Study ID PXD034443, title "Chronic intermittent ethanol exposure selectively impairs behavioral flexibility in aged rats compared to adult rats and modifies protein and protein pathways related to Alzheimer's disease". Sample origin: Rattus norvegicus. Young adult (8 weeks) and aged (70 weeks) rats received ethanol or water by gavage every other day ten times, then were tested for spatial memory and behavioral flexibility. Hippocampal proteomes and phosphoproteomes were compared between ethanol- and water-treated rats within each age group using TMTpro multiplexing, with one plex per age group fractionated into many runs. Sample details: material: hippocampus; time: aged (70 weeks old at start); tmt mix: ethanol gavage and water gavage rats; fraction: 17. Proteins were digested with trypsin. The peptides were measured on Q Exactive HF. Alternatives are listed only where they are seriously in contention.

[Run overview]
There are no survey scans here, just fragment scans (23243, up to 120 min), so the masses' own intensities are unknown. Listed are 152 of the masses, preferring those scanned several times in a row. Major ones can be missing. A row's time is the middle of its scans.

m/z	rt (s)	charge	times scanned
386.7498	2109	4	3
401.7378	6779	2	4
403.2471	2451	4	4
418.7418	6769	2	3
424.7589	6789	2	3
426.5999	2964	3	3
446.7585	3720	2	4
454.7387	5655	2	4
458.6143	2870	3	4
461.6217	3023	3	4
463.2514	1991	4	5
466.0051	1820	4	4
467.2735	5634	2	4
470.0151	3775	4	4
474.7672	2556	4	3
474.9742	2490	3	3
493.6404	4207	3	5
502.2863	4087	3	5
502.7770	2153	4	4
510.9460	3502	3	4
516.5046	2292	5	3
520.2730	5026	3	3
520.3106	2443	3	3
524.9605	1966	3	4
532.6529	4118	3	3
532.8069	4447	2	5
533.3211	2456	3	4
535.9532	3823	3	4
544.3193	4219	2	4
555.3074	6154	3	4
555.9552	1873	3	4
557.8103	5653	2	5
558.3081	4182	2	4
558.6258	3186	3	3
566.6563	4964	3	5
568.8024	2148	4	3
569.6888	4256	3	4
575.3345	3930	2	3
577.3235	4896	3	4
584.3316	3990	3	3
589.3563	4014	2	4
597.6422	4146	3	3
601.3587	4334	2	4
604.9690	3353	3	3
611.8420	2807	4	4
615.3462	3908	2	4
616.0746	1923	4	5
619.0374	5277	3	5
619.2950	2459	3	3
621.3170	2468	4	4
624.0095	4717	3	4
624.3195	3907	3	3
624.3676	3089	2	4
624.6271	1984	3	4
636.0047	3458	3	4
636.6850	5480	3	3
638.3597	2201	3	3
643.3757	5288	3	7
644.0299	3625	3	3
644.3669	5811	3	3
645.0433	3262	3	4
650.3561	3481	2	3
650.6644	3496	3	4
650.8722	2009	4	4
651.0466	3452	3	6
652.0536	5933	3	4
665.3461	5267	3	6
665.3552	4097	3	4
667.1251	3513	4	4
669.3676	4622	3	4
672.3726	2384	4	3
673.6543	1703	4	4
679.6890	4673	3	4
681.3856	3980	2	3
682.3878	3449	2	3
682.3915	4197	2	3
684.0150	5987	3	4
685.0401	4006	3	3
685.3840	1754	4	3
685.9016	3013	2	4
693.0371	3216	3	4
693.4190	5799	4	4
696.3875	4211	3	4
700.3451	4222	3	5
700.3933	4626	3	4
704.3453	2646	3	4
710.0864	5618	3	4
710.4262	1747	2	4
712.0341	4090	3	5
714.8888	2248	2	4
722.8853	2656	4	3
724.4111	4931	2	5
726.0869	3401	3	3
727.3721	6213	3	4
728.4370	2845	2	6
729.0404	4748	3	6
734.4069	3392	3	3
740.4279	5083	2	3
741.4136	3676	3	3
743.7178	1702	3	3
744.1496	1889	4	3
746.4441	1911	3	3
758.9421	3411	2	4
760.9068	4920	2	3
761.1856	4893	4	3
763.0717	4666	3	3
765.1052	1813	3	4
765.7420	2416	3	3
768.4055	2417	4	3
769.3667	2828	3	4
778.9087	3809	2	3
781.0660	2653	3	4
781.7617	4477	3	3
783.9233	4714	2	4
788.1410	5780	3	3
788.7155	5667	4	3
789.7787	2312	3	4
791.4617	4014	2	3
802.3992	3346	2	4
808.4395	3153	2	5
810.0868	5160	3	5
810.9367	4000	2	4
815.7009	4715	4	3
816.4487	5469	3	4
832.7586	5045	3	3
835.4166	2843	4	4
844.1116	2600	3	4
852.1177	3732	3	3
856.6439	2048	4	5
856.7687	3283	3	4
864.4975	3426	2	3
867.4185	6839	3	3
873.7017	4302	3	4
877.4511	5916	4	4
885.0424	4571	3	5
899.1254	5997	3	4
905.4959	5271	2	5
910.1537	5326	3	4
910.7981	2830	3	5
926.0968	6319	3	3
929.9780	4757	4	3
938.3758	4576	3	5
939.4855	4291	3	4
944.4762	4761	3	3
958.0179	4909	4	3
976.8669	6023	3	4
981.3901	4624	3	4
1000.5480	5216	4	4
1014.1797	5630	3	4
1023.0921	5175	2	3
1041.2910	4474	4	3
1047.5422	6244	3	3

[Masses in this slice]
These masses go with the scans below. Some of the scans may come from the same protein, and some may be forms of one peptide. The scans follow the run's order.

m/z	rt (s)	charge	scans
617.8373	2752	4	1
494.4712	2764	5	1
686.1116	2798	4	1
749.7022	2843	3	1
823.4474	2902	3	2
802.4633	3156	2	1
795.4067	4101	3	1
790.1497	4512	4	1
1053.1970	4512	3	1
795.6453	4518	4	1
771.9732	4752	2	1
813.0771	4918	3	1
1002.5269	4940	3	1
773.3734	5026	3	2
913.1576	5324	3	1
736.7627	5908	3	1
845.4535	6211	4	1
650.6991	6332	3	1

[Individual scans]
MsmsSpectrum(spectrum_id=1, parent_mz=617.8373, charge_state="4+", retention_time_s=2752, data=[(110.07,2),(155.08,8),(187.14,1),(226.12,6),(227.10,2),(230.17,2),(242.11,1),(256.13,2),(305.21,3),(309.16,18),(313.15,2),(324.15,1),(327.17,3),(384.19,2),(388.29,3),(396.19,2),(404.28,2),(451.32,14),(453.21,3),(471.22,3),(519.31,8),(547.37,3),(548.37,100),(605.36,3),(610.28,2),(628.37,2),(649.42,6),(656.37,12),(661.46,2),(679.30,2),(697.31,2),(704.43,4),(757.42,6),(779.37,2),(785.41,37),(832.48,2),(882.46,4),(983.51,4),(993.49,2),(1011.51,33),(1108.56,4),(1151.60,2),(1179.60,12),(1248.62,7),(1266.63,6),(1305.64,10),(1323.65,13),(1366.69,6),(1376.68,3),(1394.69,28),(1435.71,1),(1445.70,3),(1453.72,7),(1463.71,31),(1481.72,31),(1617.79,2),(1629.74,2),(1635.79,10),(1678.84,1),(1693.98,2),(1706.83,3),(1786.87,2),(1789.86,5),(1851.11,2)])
Top hit: (tmtpro)-VN(deam)HEPEPASGASPGATIPK(tmtpro) (99%)
Protein: Myc box-dependent-interacting protein 1 (Bin1, O08839)
Peak labels:
m/z 451.32: y1 +K(tmtpro)
m/z 548.37: y2 +P
m/z 661.46: y3 +I
m/z 404.28: b1 +(tmtpro)-V
m/z 519.31: b2 +N(deam)
m/z 656.37: b3 +H
m/z 785.41: b4 +E
m/z 882.46: b5 +P
m/z 1011.51: b6 +E
m/z 1108.56: b7 +P
m/z 1179.60: b8 +A
m/z 1266.63: b9 +S
m/z 1323.65: b10 +G
m/z 1394.69: b11 +A
m/z 1481.72: b12 +S
m/z 1635.79: b14 +PG
m/z 1706.83: b15 +A
m/z 993.49: b6-H2O
m/z 1248.62: b9-H2O
m/z 1305.64: b10-H2O
m/z 1376.68: b11-H2O
m/z 1463.71: b12-H2O
m/z 1617.79: b14-H2O
m/z 1789.86: b16-H2O
m/z 628.37: a3
m/z 757.42: a4
m/z 983.51: a6
m/z 1151.60: a8
m/z 1366.69: a11
m/z 1453.72: a12
m/z 1678.84: a15
m/z 155.08: internal PG
m/z 226.12: internal PGA
m/z 227.10: internal EP
m/z 242.11: internal SPG
m/z 313.15: internal PASG
m/z 324.15: internal PEP
m/z 327.17: internal PGAT
m/z 384.19: internal PASGA
m/z 471.22: internal PASGAS
m/z 110.07: Imm-H
m/z 305.21: intact tag

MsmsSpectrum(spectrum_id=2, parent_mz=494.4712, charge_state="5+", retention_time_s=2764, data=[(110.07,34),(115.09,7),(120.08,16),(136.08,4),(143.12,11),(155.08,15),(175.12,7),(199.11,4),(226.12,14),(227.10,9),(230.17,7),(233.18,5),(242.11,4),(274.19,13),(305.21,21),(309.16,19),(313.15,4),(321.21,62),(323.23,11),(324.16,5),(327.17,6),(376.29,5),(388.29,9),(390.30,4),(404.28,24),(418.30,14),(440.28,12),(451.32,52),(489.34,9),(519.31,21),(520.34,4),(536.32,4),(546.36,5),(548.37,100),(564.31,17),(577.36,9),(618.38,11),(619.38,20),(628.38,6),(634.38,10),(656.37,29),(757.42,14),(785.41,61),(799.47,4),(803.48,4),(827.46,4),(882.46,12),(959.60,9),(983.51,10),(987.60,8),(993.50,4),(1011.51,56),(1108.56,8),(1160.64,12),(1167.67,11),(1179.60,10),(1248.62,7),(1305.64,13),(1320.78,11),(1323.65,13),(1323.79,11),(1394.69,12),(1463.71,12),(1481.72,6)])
Same neutral mass as scan 1, at another charge and at about the same time. Recurring here: scan 1's b6, b7, b8, b10, b11, b12, y1 and y2.
Top hit: (tmtpro)-VN(deam)HEPEPASGASPGATIPK(tmtpro) (99%)
Protein: Myc box-dependent-interacting protein 1 (Bin1, O08839)
Peak labels:
m/z 451.32: y1 +K(tmtpro)
m/z 548.37: y2 +P
m/z 404.28: b1 +(tmtpro)-V
m/z 519.31: b2 +N(deam)
m/z 656.37: b3 +H
m/z 785.41: b4 +E
m/z 882.46: b5 +P
m/z 1011.51: b6 +E
m/z 1108.56: b7 +P
m/z 1179.60: b8 +A
m/z 1323.65: b10 +SG
m/z 1394.69: b11 +A
m/z 1481.72: b12 +S
m/z 993.50: b6-H2O
m/z 1248.62: b9-H2O
m/z 1305.64: b10-H2O
m/z 1463.71: b12-H2O
m/z 376.29: a1
m/z 628.38: a3
m/z 757.42: a4
m/z 983.51: a6
m/z 155.08: internal PG
m/z 199.11: internal EP-CO
m/z 226.12: internal PGA
m/z 227.10: internal EP
m/z 242.11: internal SPG
m/z 313.15: internal PASG
m/z 324.16: internal PEP
m/z 327.17: internal PGAT
m/z 110.07: Imm-H
m/z 305.21: intact tag

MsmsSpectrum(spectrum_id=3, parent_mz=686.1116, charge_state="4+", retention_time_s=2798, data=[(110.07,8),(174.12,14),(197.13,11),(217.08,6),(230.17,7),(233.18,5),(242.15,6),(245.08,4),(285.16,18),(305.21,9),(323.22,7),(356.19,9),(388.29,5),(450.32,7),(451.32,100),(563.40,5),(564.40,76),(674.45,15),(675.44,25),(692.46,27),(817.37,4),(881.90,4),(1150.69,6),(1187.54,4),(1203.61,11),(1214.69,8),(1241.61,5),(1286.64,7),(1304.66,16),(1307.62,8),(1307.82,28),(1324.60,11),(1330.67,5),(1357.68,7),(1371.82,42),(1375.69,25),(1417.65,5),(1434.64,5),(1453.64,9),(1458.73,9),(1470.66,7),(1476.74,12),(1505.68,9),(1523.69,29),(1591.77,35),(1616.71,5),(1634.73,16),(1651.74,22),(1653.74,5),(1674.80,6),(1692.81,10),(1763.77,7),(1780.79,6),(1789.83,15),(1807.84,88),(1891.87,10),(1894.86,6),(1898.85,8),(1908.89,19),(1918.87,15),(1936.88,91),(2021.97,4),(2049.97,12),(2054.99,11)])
Top hit: (tmtpro)-VQAQH(cam)DYTATDTDELQLK(tmtpro) (65%)
Protein: Myc box-dependent-interacting protein 1 (Bin1, O08839), if the peptide is right
Peak labels:
m/z 451.32: y1 +K(tmtpro)
m/z 564.40: y2 +L
m/z 692.46: y3 +Q
m/z 1203.61: b7
m/z 1304.66: b8 +T
m/z 1375.69: b9 +A
m/z 1476.74: b10 +T
m/z 1591.77: b11 +D
m/z 1692.81: b12 +T
m/z 1807.84: b13 +D
m/z 1936.88: b14 +E
m/z 2049.97: b15 +L
m/z 674.45: y3-H2O
m/z 675.44: y3-NH3
m/z 1286.64: b8-H2O
m/z 1357.68: b9-H2O
m/z 1458.73: b10-H2O
m/z 1674.80: b12-H2O
m/z 1789.83: b13-H2O
m/z 1918.87: b14-H2O
m/z 1908.89: a14
m/z 2021.97: a15
m/z 217.08: internal TD
m/z 242.15: internal LQ
m/z 245.08: internal DE
m/z 110.07: Imm-H
m/z 305.21: intact tag

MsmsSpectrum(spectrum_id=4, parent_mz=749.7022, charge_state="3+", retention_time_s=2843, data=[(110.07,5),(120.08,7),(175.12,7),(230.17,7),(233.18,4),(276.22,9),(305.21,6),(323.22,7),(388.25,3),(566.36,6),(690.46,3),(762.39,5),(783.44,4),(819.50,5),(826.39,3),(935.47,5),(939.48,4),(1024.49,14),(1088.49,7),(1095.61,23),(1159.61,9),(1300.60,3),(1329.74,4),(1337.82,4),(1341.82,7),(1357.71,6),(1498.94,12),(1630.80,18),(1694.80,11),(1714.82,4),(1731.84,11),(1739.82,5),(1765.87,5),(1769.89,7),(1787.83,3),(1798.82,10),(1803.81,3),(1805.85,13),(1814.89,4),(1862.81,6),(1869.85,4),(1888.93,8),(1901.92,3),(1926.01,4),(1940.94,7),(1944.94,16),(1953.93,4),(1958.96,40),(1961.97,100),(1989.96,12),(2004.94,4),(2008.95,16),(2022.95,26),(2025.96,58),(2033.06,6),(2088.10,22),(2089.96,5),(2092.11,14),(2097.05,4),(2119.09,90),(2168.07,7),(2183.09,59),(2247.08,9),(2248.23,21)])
Top hit: (tmtpro)-M(ox)TGSEFDFEEM(ox)K(tmtpro)R (90%)
Protein: Rab GDP dissociation inhibitor beta (Gdi2, P50399)
Peak labels:
m/z 175.12: y1 +R
m/z 1159.61: y6
m/z 1694.80: y11
m/z 826.39: b5
m/z 1088.49: b7 +FD
m/z 690.46: y3-CH4SO
m/z 819.50: y4-CH4SO
m/z 1095.61: y6-CH4SO
m/z 1357.71: y8-CH4SO
m/z 1630.80: y11-CH4SO
m/z 1731.84: y12-CH4SO
m/z 762.39: b5-CH4SO
m/z 1024.49: b7-CH4SO
m/z 1300.60: b9-CH4SO
m/z 2247.08: prec
m/z 120.08: Imm-F
m/z 305.21: intact tag

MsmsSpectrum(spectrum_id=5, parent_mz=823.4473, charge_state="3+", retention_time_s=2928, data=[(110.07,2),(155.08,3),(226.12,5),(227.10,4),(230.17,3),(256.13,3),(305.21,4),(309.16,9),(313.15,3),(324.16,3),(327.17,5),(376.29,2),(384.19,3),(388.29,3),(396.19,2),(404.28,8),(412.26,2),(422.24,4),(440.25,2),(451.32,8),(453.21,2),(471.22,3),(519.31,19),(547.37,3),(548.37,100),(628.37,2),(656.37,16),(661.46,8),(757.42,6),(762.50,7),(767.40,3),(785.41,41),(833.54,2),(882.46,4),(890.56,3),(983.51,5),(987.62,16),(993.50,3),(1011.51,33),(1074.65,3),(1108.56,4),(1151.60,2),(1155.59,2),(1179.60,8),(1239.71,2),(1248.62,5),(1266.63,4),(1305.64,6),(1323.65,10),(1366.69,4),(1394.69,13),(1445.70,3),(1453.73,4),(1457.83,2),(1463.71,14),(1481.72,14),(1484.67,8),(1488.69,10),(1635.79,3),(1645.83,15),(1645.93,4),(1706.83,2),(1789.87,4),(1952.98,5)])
Same neutral mass as scan 1, at another charge, but 3 min later. Shared peaks include scan 1's b10, b11, b12, b14, b15, y1, y2 and y3.
Top hit: (tmtpro)-VN(deam)HEPEPASGASPGATIPK(tmtpro) (99%)
Protein: Myc box-dependent-interacting protein 1 (Bin1, O08839)
Peak labels:
m/z 451.32: y1 +K(tmtpro)
m/z 548.37: y2 +P
m/z 661.46: y3 +I
m/z 762.50: y4 +T
m/z 833.54: y5 +A
m/z 890.56: y6 +G
m/z 987.62: y7 +P
m/z 1074.65: y8 +S
m/z 1457.83: y13
m/z 404.28: b1 +(tmtpro)-V
m/z 519.31: b2 +N(deam)
m/z 656.37: b3 +H
m/z 785.41: b4 +E
m/z 882.46: b5 +P
m/z 1011.51: b6 +E
m/z 1108.56: b7 +P
m/z 1179.60: b8 +A
m/z 1266.63: b9 +S
m/z 1323.65: b10 +G
m/z 1394.69: b11 +A
m/z 1481.72: b12 +S
m/z 1635.79: b14 +PG
m/z 1706.83: b15 +A
m/z 767.40: b4-H2O
m/z 993.50: b6-H2O
m/z 1248.62: b9-H2O
m/z 1305.64: b10-H2O
m/z 1463.71: b12-H2O
m/z 1789.87: b16-H2O
m/z 376.29: a1
m/z 628.37: a3
m/z 757.42: a4
m/z 983.51: a6
m/z 1151.60: a8
m/z 1366.69: a11
m/z 1453.73: a12
m/z 155.08: internal PG
m/z 226.12: internal PGA
m/z 227.10: internal EP
m/z 256.13: internal PAS
m/z 313.15: internal PASG
m/z 324.16: internal PEP
m/z 327.17: internal PGAT
m/z 384.19: internal PASGA
m/z 440.25: internal PGATI
m/z 471.22: internal PASGAS
m/z 110.07: Imm-H
m/z 305.21: intact tag

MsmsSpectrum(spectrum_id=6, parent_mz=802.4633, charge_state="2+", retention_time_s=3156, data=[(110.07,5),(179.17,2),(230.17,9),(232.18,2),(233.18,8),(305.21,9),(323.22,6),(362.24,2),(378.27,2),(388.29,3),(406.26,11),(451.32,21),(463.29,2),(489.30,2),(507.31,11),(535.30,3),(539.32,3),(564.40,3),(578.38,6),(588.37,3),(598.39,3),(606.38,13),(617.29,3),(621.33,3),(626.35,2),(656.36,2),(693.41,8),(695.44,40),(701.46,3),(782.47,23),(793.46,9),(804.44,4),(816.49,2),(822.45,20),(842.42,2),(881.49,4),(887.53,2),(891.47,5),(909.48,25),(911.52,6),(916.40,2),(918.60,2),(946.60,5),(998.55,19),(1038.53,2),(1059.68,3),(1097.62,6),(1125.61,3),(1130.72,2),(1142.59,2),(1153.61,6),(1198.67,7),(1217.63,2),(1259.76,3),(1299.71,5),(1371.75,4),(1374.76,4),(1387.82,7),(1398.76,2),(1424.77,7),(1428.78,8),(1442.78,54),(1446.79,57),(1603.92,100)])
Top hit: (tmtpro)-TTVSESPFK(tmtpro) (99%)
Protein: inorganic diphosphatase (Ppa1, A0A8I6AI23)
Peak labels:
m/z 451.32: y1 +K(tmtpro)
m/z 598.39: y2 +F
m/z 695.44: y3 +P
m/z 782.47: y4 +S
m/z 911.52: y5 +E
m/z 998.55: y6 +S
m/z 1097.62: y7 +V
m/z 1198.67: y8 +T
m/z 406.26: b1 +(tmtpro)-T
m/z 507.31: b2 +T
m/z 606.38: b3 +V
m/z 693.41: b4 +S
m/z 822.45: b5 +E
m/z 909.48: b6 +S
m/z 1153.61: b8 +PF
m/z 489.30: b2-H2O
m/z 588.37: b3-H2O
m/z 804.44: b5-H2O
m/z 891.47: b6-H2O
m/z 378.27: a1
m/z 578.38: a3
m/z 881.49: a6
m/z 1125.61: a8
m/z 793.46: prec-H2O^2
m/z 1603.92: prec
m/z 305.21: intact tag

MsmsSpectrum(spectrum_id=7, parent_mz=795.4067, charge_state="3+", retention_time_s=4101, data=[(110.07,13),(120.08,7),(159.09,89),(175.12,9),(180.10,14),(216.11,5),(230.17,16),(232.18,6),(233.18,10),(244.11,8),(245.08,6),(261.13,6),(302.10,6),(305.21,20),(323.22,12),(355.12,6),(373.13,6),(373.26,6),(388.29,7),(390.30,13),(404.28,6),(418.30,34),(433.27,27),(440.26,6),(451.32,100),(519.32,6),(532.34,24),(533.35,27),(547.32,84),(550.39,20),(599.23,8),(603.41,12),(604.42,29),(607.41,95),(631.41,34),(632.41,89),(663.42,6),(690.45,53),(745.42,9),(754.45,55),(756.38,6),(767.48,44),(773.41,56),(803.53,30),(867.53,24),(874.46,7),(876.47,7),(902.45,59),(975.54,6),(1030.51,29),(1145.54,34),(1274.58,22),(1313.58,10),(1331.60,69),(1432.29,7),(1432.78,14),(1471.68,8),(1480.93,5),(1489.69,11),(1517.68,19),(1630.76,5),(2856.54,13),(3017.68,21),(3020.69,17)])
Top hit: (tmtpro)-QNPEEQDEGWLM(ox)GVK(tmtpro) (99%)
Protein: Myc box-dependent-interacting protein 1 (Bin1, O08839)
Peak labels:
m/z 451.32: y1 +K(tmtpro)
m/z 550.39: y2 +V
m/z 607.41: y3 +G
m/z 754.45: y4 +M(ox)
m/z 867.53: y5 +L
m/z 433.27: b1 +(tmtpro)-Q
m/z 547.32: b2 +N
m/z 773.41: b4 +PE
m/z 902.45: b5 +E
m/z 1030.51: b6 +Q
m/z 1145.54: b7 +D
m/z 1274.58: b8 +E
m/z 1331.60: b9 +G
m/z 1517.68: b10 +W
m/z 1630.76: b11 +L
m/z 690.45: y4-CH4SO
m/z 803.53: y5-CH4SO
m/z 756.38: b4-NH3
m/z 1313.58: b9-H2O
m/z 519.32: a2
m/z 745.42: a4
m/z 874.46: a5
m/z 1489.69: a10
m/z 216.11: internal GW-CO
m/z 244.11: internal GW
m/z 245.08: internal DE
m/z 261.13: internal LM(ox)
m/z 302.10: internal DEG
m/z 355.12: internal EQD-H2O
m/z 373.13: internal EQD
m/z 599.23: internal PEEQD
m/z 159.09: Imm-W
m/z 305.21: intact tag

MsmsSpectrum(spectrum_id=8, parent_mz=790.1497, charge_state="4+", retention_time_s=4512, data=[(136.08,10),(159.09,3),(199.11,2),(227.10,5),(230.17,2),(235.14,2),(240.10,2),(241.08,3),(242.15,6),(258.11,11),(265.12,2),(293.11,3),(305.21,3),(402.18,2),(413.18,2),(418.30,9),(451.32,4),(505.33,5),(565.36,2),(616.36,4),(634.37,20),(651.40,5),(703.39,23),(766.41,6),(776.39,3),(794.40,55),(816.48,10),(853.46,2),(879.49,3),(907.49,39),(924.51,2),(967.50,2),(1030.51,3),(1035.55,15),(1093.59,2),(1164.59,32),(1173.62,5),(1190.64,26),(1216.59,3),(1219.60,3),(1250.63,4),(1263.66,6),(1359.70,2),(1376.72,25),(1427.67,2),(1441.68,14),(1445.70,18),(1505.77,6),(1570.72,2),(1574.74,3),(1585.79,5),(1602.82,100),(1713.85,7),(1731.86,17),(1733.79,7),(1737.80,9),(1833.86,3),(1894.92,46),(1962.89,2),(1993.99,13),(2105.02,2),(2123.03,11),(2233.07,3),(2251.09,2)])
Top hit: (tmtpro)-LSEC(cam)LQEVYEPEWPGRDEANK(tmtpro) (99%)
Protein: Myc box-dependent-interacting protein 1 (Bin1, O08839)
Peak labels:
m/z 451.32: y1 +K(tmtpro)
m/z 565.36: y2 +N
m/z 1093.59: y7
m/z 1190.64: y8 +P
m/z 1376.72: y9 +W
m/z 1505.77: y10 +E
m/z 1602.82: y11 +P
m/z 1731.86: y12 +E
m/z 1894.92: y13 +Y
m/z 1993.99: y14 +V
m/z 2123.03: y15 +E
m/z 2251.09: y16 +Q
m/z 418.30: b1 +(tmtpro)-L
m/z 505.33: b2 +S
m/z 634.37: b3 +E
m/z 794.40: b4 +C(cam)
m/z 907.49: b5 +L
m/z 1035.55: b6 +Q
m/z 1164.59: b7 +E
m/z 1263.66: b8 +V
m/z 1173.62: y8-NH3
m/z 1359.70: y9-NH3
m/z 1585.79: y11-NH3
m/z 1713.85: y12-H2O
m/z 2233.07: y16-H2O
m/z 616.36: b3-H2O
m/z 776.39: b4-H2O
m/z 766.41: a4
m/z 879.49: a5
m/z 199.11: internal EP-CO
m/z 227.10: internal EP
m/z 240.10: internal QE-H2O
m/z 242.15: internal LQ
m/z 258.11: internal QE
m/z 265.12: internal YE-CO
m/z 293.11: internal YE
m/z 402.18: internal C(cam)LQ
m/z 413.18: internal PEW
m/z 136.08: Imm-Y
m/z 159.09: Imm-W
m/z 305.21: intact tag

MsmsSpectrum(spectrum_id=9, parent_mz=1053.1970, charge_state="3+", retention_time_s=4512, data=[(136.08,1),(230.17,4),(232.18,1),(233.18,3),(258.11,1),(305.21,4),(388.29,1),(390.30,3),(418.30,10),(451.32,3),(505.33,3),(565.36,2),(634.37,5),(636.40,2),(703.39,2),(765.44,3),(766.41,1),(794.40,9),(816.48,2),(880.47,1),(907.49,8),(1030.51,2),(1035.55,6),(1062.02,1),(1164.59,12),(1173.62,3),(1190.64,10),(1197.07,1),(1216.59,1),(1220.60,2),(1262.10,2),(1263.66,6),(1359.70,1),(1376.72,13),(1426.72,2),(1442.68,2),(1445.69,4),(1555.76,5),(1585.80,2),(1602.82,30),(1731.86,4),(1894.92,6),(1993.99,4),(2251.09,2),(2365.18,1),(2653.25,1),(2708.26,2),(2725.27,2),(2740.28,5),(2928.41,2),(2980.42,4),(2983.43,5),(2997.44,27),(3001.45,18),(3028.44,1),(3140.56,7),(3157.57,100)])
Same neutral mass as scan 8, at another charge and at about the same time. The peaks in common include that scan's y2, y8, y9, y11, y12, y13, y14 and y16.
Top hit: (tmtpro)-LSEC(cam)LQEVYEPEWPGRDEANK(tmtpro) (99%)
Protein: Myc box-dependent-interacting protein 1 (Bin1, O08839)
Peak labels:
m/z 451.32: y1 +K(tmtpro)
m/z 565.36: y2 +N
m/z 636.40: y3 +A
m/z 765.44: y4 +E
m/z 880.47: y5 +D
m/z 1190.64: y8 +PGR
m/z 1376.72: y9 +W
m/z 1602.82: y11 +PE
m/z 1731.86: y12 +E
m/z 1894.92: y13 +Y
m/z 1993.99: y14 +V
m/z 1062.02: y15^2 +E
m/z 2251.09: y16 +Q
m/z 2653.25: y19 +EC(cam)L
m/z 2740.28: y20 +S
m/z 418.30: b1 +(tmtpro)-L
m/z 505.33: b2 +S
m/z 634.37: b3 +E
m/z 794.40: b4 +C(cam)
m/z 907.49: b5 +L
m/z 1035.55: b6 +Q
m/z 1164.59: b7 +E
m/z 1263.66: b8 +V
m/z 1426.72: b9 +Y
m/z 1555.76: b10 +E
m/z 1197.07: b17^2
m/z 1173.62: y8-NH3
m/z 1359.70: y9-NH3
m/z 1585.80: y11-NH3
m/z 390.30: a1
m/z 766.41: a4
m/z 3157.57: prec
m/z 258.11: internal QE
m/z 136.08: Imm-Y
m/z 305.21: intact tag

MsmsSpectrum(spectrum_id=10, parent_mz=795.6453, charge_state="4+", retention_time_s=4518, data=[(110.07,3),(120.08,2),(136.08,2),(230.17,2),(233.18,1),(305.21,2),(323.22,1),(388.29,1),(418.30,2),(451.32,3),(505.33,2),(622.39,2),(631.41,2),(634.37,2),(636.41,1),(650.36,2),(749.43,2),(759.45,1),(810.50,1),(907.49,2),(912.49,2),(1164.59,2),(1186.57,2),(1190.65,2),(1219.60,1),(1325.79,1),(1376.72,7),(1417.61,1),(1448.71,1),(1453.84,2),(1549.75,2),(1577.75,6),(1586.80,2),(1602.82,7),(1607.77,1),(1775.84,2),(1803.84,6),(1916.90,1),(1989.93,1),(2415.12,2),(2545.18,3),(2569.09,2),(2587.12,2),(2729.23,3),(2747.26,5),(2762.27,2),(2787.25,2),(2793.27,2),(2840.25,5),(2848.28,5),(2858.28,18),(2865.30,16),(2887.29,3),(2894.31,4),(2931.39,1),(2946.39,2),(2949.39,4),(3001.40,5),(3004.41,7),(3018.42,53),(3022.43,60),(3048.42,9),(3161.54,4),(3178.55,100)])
Top hit: (tmtpro)-LSEC(cam)LQEVYEPEWPGRDEANK(tmtpro) with a sodium ion in place of a proton (+21.982 Da); the site is not settled (40%)
Protein: Myc box-dependent-interacting protein 1 (Bin1, O08839), if the peptide is right
Peak labels:
m/z 451.32: y1 +K(tmtpro)
m/z 636.41: y3 +AN
m/z 1190.65: y8
m/z 1376.72: y9 +W
m/z 1602.82: y11 +PE
m/z 2762.27: y20
m/z 418.30: b1 +(tmtpro)-L
m/z 505.33: b2 +S
m/z 634.37: b3 +E
m/z 907.49: b5 +C(cam)L
m/z 1186.57: b7 +QE(na)
m/z 1448.71: b9 +VY
m/z 1577.75: b10 +E
m/z 1803.84: b12 +PE
m/z 1989.93: b13 +W
m/z 2415.12: b17
m/z 2729.23: b20 +EAN
m/z 1549.75: a10
m/z 1775.84: a12
m/z 136.08: Imm-Y
m/z 305.21: intact tag

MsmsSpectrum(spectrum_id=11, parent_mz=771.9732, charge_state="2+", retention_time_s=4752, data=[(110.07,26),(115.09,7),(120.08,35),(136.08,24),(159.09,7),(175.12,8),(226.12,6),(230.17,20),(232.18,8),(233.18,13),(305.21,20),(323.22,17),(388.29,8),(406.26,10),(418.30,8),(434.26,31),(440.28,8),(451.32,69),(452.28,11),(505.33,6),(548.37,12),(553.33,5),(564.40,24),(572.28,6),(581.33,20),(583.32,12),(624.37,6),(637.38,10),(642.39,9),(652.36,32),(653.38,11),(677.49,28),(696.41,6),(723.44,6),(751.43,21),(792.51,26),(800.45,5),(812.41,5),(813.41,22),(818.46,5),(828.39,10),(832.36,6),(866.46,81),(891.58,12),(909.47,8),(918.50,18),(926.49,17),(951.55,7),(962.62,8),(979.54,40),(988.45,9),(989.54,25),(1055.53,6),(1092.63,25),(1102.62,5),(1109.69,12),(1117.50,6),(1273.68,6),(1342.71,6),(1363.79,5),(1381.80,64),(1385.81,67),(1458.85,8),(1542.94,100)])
Top hit: (tmtpro)-EFAVDIIK(tmtpro) (99%)
Protein: inorganic diphosphatase (Ppa1, A0A8I6AI23)
Peak labels:
m/z 451.32: y1 +K(tmtpro)
m/z 564.40: y2 +I
m/z 677.49: y3 +I
m/z 792.51: y4 +D
m/z 891.58: y5 +V
m/z 962.62: y6 +A
m/z 1109.69: y7 +F
m/z 434.26: b1 +(tmtpro)-E
m/z 581.33: b2 +F
m/z 652.36: b3 +A
m/z 751.43: b4 +V
m/z 866.46: b5 +D
m/z 979.54: b6 +I
m/z 1092.63: b7 +I
m/z 406.26: a1
m/z 553.33: a2
m/z 624.37: a3
m/z 723.44: a4
m/z 951.55: a6
m/z 1542.94: prec
m/z 120.08: Imm-F
m/z 305.21: intact tag

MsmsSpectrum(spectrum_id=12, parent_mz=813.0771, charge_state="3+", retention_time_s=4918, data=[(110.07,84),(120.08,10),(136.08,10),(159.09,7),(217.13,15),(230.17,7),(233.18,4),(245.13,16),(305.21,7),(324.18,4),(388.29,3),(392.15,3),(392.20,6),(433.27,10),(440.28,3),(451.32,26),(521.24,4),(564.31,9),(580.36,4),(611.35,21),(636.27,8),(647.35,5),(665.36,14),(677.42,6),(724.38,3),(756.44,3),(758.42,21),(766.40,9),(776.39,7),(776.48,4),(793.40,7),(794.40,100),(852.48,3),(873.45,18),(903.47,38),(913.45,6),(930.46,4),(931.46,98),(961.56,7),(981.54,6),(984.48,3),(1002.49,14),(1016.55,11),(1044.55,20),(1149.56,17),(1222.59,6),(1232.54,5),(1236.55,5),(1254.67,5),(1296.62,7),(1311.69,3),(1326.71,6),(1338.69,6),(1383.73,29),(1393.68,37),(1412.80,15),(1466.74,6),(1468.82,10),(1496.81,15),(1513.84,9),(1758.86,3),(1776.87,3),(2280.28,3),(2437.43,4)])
Top hit: (tmtpro)-QMTEHIPFFEDFC(cam)K(tmtpro) (99%)
Protein: Serine incorporator 5 (Serinc5, Q63175)
Peak labels:
m/z 451.32: y1 +K(tmtpro)
m/z 611.35: y2 +C(cam)
m/z 758.42: y3 +F
m/z 873.45: y4 +D
m/z 1002.49: y5 +E
m/z 1149.56: y6 +F
m/z 1296.62: y7 +F
m/z 1393.68: y8 +P
m/z 433.27: b1 +(tmtpro)-Q
m/z 564.31: b2 +M
m/z 665.36: b3 +T
m/z 794.40: b4 +E
m/z 931.46: b5 +H
m/z 1044.55: b6 +I
m/z 984.48: y5-H2O
m/z 647.35: b3-H2O
m/z 776.39: b4-H2O
m/z 913.45: b5-H2O
m/z 766.40: a4
m/z 903.47: a5
m/z 1016.55: a6
m/z 217.13: internal PF-CO
m/z 245.13: internal PF
m/z 392.15: internal FED
m/z 392.20: internal PFF
m/z 521.24: internal PFFE
m/z 636.27: internal PFFED
m/z 110.07: Imm-H
m/z 120.08: Imm-F
m/z 305.21: intact tag

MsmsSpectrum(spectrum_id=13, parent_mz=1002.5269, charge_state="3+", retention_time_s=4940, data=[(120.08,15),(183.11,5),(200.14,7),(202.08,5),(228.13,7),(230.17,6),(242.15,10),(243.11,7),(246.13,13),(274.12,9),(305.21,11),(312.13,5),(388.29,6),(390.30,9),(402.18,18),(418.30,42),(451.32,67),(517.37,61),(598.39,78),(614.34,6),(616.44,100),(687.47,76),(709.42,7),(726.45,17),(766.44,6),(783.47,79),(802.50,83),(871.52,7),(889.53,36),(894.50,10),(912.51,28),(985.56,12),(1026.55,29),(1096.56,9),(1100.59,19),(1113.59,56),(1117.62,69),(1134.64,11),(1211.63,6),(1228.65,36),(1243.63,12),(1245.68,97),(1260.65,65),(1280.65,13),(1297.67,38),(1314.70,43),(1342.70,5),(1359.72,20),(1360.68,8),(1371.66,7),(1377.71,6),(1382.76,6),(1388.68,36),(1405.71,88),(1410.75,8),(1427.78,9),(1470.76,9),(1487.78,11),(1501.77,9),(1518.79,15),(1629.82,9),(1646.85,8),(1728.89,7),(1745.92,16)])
Top hit: (tmtpro)-IVVADSNNQC(cam)IQVFSNEGQFK(tmtpro) (99%)
Protein: Tripartite motif-containing protein 3 (Trim3, O70277)
Peak labels:
m/z 451.32: y1 +K(tmtpro)
m/z 598.39: y2 +F
m/z 726.45: y3 +Q
m/z 783.47: y4 +G
m/z 912.51: y5 +E
m/z 1026.55: y6 +N
m/z 1113.59: y7 +S
m/z 1260.65: y8 +F
m/z 1359.72: y9 +V
m/z 1487.78: y10 +Q
m/z 418.30: b1 +(tmtpro)-I
m/z 517.37: b2 +V
m/z 616.44: b3 +V
m/z 687.47: b4 +A
m/z 802.50: b5 +D
m/z 889.53: b6 +S
m/z 1117.62: b8 +NN
m/z 1245.68: b9 +Q
m/z 1405.71: b10 +C(cam)
m/z 1518.79: b11 +I
m/z 1646.85: b12 +Q
m/z 1745.92: b13 +V
m/z 709.42: y3-NH3
m/z 766.44: y4-NH3
m/z 894.50: y5-H2O
m/z 1096.56: y7-NH3
m/z 1243.63: y8-NH3
m/z 1342.70: y9-NH3
m/z 1470.76: y10-NH3
m/z 871.52: b6-H2O
m/z 985.56: b7-H2O
m/z 1100.59: b8-NH3
m/z 1228.65: b9-NH3
m/z 1388.68: b10-NH3
m/z 1501.77: b11-NH3
m/z 1629.82: b12-NH3
m/z 1728.89: b13-NH3
m/z 390.30: a1
m/z 1377.71: a10
m/z 200.14: internal QV-CO
m/z 202.08: internal SN
m/z 228.13: internal QV
m/z 242.15: internal IQ
m/z 243.11: internal NQ
m/z 246.13: internal C(cam)I-CO
m/z 274.12: internal C(cam)I
m/z 402.18: internal QC(cam)I
m/z 120.08: Imm-F
m/z 305.21: intact tag

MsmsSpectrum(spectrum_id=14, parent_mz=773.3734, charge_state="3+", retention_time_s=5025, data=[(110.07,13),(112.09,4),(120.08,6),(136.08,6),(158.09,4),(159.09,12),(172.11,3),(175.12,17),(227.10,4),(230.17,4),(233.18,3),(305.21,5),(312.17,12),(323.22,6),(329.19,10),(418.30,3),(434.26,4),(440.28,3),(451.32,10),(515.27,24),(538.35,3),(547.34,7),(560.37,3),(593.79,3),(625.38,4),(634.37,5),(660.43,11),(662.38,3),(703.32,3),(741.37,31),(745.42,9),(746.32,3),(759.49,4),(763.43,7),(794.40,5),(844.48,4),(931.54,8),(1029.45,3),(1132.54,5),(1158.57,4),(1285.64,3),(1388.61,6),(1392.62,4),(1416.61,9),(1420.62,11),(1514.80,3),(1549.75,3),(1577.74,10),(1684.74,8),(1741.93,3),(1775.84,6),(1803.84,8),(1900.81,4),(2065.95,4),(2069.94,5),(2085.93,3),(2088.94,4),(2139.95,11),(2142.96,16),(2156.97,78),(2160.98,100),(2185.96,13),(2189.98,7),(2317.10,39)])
Compared with scan 9, this peptide measures about 839.47 Da lighter. Shared peaks include scan 9's b1, b3 and b4. Moved by the same mass: that scan's y20 to 1900.81 (y15 here).
Top hit: (tmtpro)-LSEC(cam)LQEVYEPEWPGR plus a sodium ion in place of a proton (+21.982 Da), site not determined (90%)
Protein: Myc box-dependent-interacting protein 1 (Bin1, O08839)
Peak labels:
m/z 175.12: y1 +R
m/z 329.19: y3 +PG
m/z 515.27: y4 +W
m/z 741.37: y6 +PE
m/z 1132.54: y9 +VYE
m/z 1684.74: y13
m/z 1900.81: y15 +SE
m/z 418.30: b1 +(tmtpro)-L
m/z 634.37: b3 +SE
m/z 794.40: b4 +C(cam)
m/z 1285.64: b8
m/z 1577.74: b10 +YE
m/z 1803.84: b12 +PE
m/z 158.09: y1-NH3
m/z 312.17: y3-NH3
m/z 2069.94: b14-NH3
m/z 1549.75: a10
m/z 1775.84: a12
m/z 112.09: Imm-R-NH3
m/z 136.08: Imm-Y
m/z 159.09: Imm-W
m/z 305.21: intact tag

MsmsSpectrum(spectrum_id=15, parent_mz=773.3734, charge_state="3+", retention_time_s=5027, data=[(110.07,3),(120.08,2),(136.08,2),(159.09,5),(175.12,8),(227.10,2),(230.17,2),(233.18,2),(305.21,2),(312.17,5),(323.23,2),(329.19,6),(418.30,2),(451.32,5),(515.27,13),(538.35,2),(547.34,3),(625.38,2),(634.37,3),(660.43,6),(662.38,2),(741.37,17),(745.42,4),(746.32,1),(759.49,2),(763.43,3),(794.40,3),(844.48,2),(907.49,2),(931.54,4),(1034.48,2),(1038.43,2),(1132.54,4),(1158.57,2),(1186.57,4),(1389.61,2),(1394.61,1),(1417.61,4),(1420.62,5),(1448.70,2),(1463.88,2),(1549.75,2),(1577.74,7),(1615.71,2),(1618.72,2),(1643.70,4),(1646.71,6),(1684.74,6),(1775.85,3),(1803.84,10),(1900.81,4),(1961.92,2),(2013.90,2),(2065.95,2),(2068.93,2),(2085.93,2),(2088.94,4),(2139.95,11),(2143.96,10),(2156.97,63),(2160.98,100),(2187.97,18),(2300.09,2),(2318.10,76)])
Same precursor as scan 14 and at about the same time. The peaks in common include scan 14's b12, y1, y3, y4, y6, y9, y13 and y15.
Top hit: (tmtpro)-LSEC(cam)LQEVYEPEWPGR with a sodium ion in place of a proton (+21.982 Da); the site is not settled (90%)
Protein: Myc box-dependent-interacting protein 1 (Bin1, O08839)
Peak labels:
m/z 175.12: y1 +R
m/z 329.19: y3 +PG
m/z 515.27: y4 +W
m/z 741.37: y6 +PE
m/z 1132.54: y9 +VYE
m/z 1684.74: y13
m/z 1900.81: y15 +SE
m/z 418.30: b1 +(tmtpro)-L
m/z 634.37: b3 +SE
m/z 794.40: b4 +C(cam)
m/z 907.49: b5 +L
m/z 1186.57: b7 +QE(na)
m/z 1448.70: b9 +VY
m/z 1577.74: b10 +E
m/z 1803.84: b12 +PE
m/z 312.17: y3-NH3
m/z 1158.57: a7
m/z 1549.75: a10
m/z 1775.85: a12
m/z 2318.10: prec
m/z 136.08: Imm-Y
m/z 159.09: Imm-W
m/z 305.21: intact tag

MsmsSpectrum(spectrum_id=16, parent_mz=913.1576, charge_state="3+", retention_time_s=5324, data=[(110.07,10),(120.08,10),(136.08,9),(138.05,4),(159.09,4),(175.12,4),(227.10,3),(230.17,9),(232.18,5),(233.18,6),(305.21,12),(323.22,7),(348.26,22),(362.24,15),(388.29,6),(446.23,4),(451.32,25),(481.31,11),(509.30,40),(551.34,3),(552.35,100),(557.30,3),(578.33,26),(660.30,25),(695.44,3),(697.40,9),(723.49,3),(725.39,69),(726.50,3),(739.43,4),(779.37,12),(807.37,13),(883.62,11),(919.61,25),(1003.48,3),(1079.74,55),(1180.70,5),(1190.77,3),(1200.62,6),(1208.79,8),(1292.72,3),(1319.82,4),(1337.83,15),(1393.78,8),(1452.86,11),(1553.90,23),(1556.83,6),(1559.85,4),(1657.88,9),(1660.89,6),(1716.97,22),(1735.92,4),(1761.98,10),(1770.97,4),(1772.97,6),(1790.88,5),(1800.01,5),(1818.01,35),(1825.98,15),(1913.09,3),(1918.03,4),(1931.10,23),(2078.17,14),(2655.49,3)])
Top hit: (tmtpro)-GFC(triox)FITYTDEEPVK(tmtpro)K(tmtpro) (90%)
Protein: Heterogeneous nuclear ribonucleoprotein D-like (Hnrnpdl, Q3SWU3)
Peak labels:
m/z 451.32: y1 +K(tmtpro)
m/z 883.62: y2 +K(tmtpro)
m/z 1079.74: y4 +PV
m/z 1208.79: y5 +E
m/z 1337.83: y6 +E
m/z 1452.86: y7 +D
m/z 1553.90: y8 +T
m/z 1716.97: y9 +Y
m/z 1818.01: y10 +T
m/z 1931.10: y11 +I
m/z 2078.17: y12 +F
m/z 362.24: b1 +(tmtpro)-G
m/z 509.30: b2 +F
m/z 660.30: b3 +C(triox)
m/z 807.37: b4 +F
m/z 1190.77: y5-H2O
m/z 1319.82: y6-H2O
m/z 1800.01: y10-H2O
m/z 1913.09: y11-H2O
m/z 1003.48: b6-H2O
m/z 481.31: a2
m/z 779.37: a4
m/z 227.10: internal EP
m/z 120.08: Imm-F
m/z 136.08: Imm-Y
m/z 305.21: intact tag

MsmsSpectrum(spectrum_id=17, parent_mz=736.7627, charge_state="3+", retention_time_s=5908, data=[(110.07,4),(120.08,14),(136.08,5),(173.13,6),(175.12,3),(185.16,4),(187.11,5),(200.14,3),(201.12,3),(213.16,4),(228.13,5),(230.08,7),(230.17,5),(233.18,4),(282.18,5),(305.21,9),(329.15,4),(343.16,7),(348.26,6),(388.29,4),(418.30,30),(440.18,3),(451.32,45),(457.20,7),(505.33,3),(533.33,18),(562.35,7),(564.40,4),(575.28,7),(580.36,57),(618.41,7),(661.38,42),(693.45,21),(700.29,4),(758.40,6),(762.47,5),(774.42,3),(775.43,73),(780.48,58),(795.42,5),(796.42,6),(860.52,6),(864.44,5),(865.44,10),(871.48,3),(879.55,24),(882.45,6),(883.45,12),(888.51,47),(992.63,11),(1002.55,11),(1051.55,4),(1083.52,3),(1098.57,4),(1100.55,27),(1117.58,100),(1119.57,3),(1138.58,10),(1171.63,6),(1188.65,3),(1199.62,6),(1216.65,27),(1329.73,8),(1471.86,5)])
Top hit: (tmtpro)-LN(deam)QNLNDVLVSLEK(tmtpro) (99%)
Protein: Myc box-dependent-interacting protein 1 (Bin1, O08839)
Peak labels:
m/z 451.32: y1 +K(tmtpro)
m/z 580.36: y2 +E
m/z 693.45: y3 +L
m/z 780.48: y4 +S
m/z 879.55: y5 +V
m/z 992.63: y6 +L
m/z 418.30: b1 +(tmtpro)-L
m/z 533.33: b2 +N(deam)
m/z 661.38: b3 +Q
m/z 775.43: b4 +N
m/z 888.51: b5 +L
m/z 1002.55: b6 +N
m/z 1117.58: b7 +D
m/z 1216.65: b8 +V
m/z 1329.73: b9 +L
m/z 562.35: y2-H2O
m/z 762.47: y4-H2O
m/z 758.40: b4-NH3
m/z 871.48: b5-NH3
m/z 1100.55: b7-NH3
m/z 1199.62: b8-NH3
m/z 505.33: a2
m/z 860.52: a5
m/z 1188.65: a8
m/z 173.13: internal SL-CO
m/z 185.16: internal VL-CO
m/z 187.11: internal VS
m/z 200.14: internal NL-CO
m/z 201.12: internal SL
m/z 213.16: internal VL
m/z 228.13: internal NL
m/z 230.08: internal ND
m/z 329.15: internal NDV
m/z 343.16: internal LND
m/z 457.20: internal NLND
m/z 305.21: intact tag

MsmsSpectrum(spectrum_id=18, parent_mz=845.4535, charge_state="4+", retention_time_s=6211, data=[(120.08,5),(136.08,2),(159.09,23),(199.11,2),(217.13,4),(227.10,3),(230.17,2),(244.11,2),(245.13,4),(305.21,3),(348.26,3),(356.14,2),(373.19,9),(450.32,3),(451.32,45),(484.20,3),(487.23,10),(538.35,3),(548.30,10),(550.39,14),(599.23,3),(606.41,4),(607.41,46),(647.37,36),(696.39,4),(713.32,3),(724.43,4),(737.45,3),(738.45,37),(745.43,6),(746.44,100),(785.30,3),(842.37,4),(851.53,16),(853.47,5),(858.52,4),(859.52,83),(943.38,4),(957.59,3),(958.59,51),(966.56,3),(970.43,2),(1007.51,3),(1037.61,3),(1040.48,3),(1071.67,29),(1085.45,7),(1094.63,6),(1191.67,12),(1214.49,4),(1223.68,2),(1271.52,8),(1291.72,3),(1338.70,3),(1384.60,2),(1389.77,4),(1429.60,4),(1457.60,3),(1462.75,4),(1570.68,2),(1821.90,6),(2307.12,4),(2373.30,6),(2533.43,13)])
Against scan 7, this peptide measures about 994.59 Da heavier. Shared peaks include that scan's y1, y2 and y3.
Top hit: (tmtpro)-AGDVVLVIPFQNPEEQDEGWLMGVK(tmtpro) (99%)
Protein: Myc box-dependent-interacting protein 1 (Bin1, O08839)
Peak labels:
m/z 451.32: y1 +K(tmtpro)
m/z 550.39: y2 +V
m/z 607.41: y3 +G
m/z 738.45: y4 +M
m/z 851.53: y5 +L
m/z 1037.61: y6 +W
m/z 1094.63: y7 +G
m/z 1223.68: y8 +E
m/z 1338.70: y9 +D
m/z 1821.90: y13
m/z 548.30: b3 +(tmtpro)-AGD
m/z 647.37: b4 +V
m/z 746.44: b5 +V
m/z 859.52: b6 +L
m/z 958.59: b7 +V
m/z 1071.67: b8 +I
m/z 348.26: a1
m/z 199.11: internal PE-CO
m/z 217.13: internal PF-CO
m/z 227.10: internal PE
m/z 244.11: internal GW
m/z 245.13: internal PF
m/z 356.14: internal PEE
m/z 373.19: internal PFQ
m/z 484.20: internal PEEQ
m/z 487.23: internal PFQN
m/z 599.23: internal PEEQD
m/z 713.32: internal PFQNPE
m/z 120.08: Imm-F
m/z 159.09: Imm-W
m/z 305.21: intact tag

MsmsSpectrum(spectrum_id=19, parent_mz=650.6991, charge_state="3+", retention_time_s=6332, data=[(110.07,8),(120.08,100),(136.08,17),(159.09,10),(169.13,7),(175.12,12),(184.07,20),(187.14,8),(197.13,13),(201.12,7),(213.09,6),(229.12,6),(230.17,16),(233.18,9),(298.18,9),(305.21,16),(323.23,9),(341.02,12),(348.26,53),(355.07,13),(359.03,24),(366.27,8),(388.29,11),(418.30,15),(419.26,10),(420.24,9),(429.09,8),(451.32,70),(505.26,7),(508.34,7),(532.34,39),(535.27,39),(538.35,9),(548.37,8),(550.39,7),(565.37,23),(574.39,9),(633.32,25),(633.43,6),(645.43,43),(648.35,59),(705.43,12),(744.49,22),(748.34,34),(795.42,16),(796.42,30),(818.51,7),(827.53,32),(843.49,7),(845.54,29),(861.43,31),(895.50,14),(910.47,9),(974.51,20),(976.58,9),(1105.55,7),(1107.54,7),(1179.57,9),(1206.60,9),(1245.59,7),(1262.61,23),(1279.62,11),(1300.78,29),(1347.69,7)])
Top hit: (tmtpro)-NLLVTMLIDQLC(cam)GR (99%)
Protein: Acetyl-CoA carboxylase 1 (Acaca, P11497)
Peak labels:
m/z 175.12: y1 +R
m/z 505.26: y4 +LC(cam)G
m/z 633.32: y5 +Q
m/z 748.34: y6 +D
m/z 861.43: y7 +I
m/z 974.51: y8 +L
m/z 1105.55: y9 +M
m/z 1206.60: y10 +T
m/z 419.26: b1 +(tmtpro)-N
m/z 532.34: b2 +L
m/z 645.43: b3 +L
m/z 744.49: b4 +V
m/z 845.54: b5 +T
m/z 976.58: b6 +M
m/z 827.53: b5-H2O
m/z 305.21: intact tag

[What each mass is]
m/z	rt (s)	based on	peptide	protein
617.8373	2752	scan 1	(tmtpro)-VN(deam)HEPEPASGASPGATIPK(tmtpro)	Bin1
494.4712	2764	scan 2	(tmtpro)-VN(deam)HEPEPASGASPGATIPK(tmtpro)	Bin1
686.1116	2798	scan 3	(tmtpro)-VQAQH(cam)DYTATDTDELQLK(tmtpro) (uncertain)	Bin1, if the peptide is right
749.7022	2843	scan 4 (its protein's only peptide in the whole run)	(tmtpro)-M(ox)TGSEFDFEEM(ox)K(tmtpro)R	Gdi2 (rests on one peptide)
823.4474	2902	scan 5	(tmtpro)-VN(deam)HEPEPASGASPGATIPK(tmtpro)	Bin1
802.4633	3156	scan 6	(tmtpro)-TTVSESPFK(tmtpro)	Ppa1
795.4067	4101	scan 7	(tmtpro)-QNPEEQDEGWLM(ox)GVK(tmtpro)	Bin1
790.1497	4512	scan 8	(tmtpro)-LSEC(cam)LQEVYEPEWPGRDEANK(tmtpro)	Bin1
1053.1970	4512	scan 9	(tmtpro)-LSEC(cam)LQEVYEPEWPGRDEANK(tmtpro)	Bin1
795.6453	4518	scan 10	(tmtpro)-LSEC(cam)LQEVYEPEWPGRDEANK(tmtpro) with a sodium ion in place of a proton (+21.982 Da); the site is not settled (only a guess)	Bin1, if the peptide is right
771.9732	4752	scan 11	(tmtpro)-EFAVDIIK(tmtpro)	Ppa1
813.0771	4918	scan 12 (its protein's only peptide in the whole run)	(tmtpro)-QMTEHIPFFEDFC(cam)K(tmtpro)	Serinc5 (rests on one peptide)
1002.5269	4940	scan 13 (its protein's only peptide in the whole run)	(tmtpro)-IVVADSNNQC(cam)IQVFSNEGQFK(tmtpro)	Trim3 (rests on one peptide)
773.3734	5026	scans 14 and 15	(tmtpro)-LSEC(cam)LQEVYEPEWPGR plus a sodium ion in place of a proton (+21.982 Da), site not determined	Bin1
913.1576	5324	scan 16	(tmtpro)-GFC(triox)FITYTDEEPVK(tmtpro)K(tmtpro)	Hnrnpdl
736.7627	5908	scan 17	(tmtpro)-LN(deam)QNLNDVLVSLEK(tmtpro)	Bin1
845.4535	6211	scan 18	(tmtpro)-AGDVVLVIPFQNPEEQDEGWLMGVK(tmtpro)	Bin1
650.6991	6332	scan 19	(tmtpro)-NLLVTMLIDQLC(cam)GR	Acaca

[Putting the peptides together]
- Scans 1, 2, 5, 7, 8, 9, 14, 15, 17 and 18: 6 peptides of Myc box-dependent-interacting protein 1 (Bin1, O08839). These scans cover residues 82-102, 259-272, 313-331 and 538-562 of its 588 residues. Scans 3 and 10 may belong here too.
- Scans 6 and 11: 2 peptides of inorganic diphosphatase (Ppa1, A0A8I6AI23). These scans cover residues 221-228 and 252-260 of its 291 residues.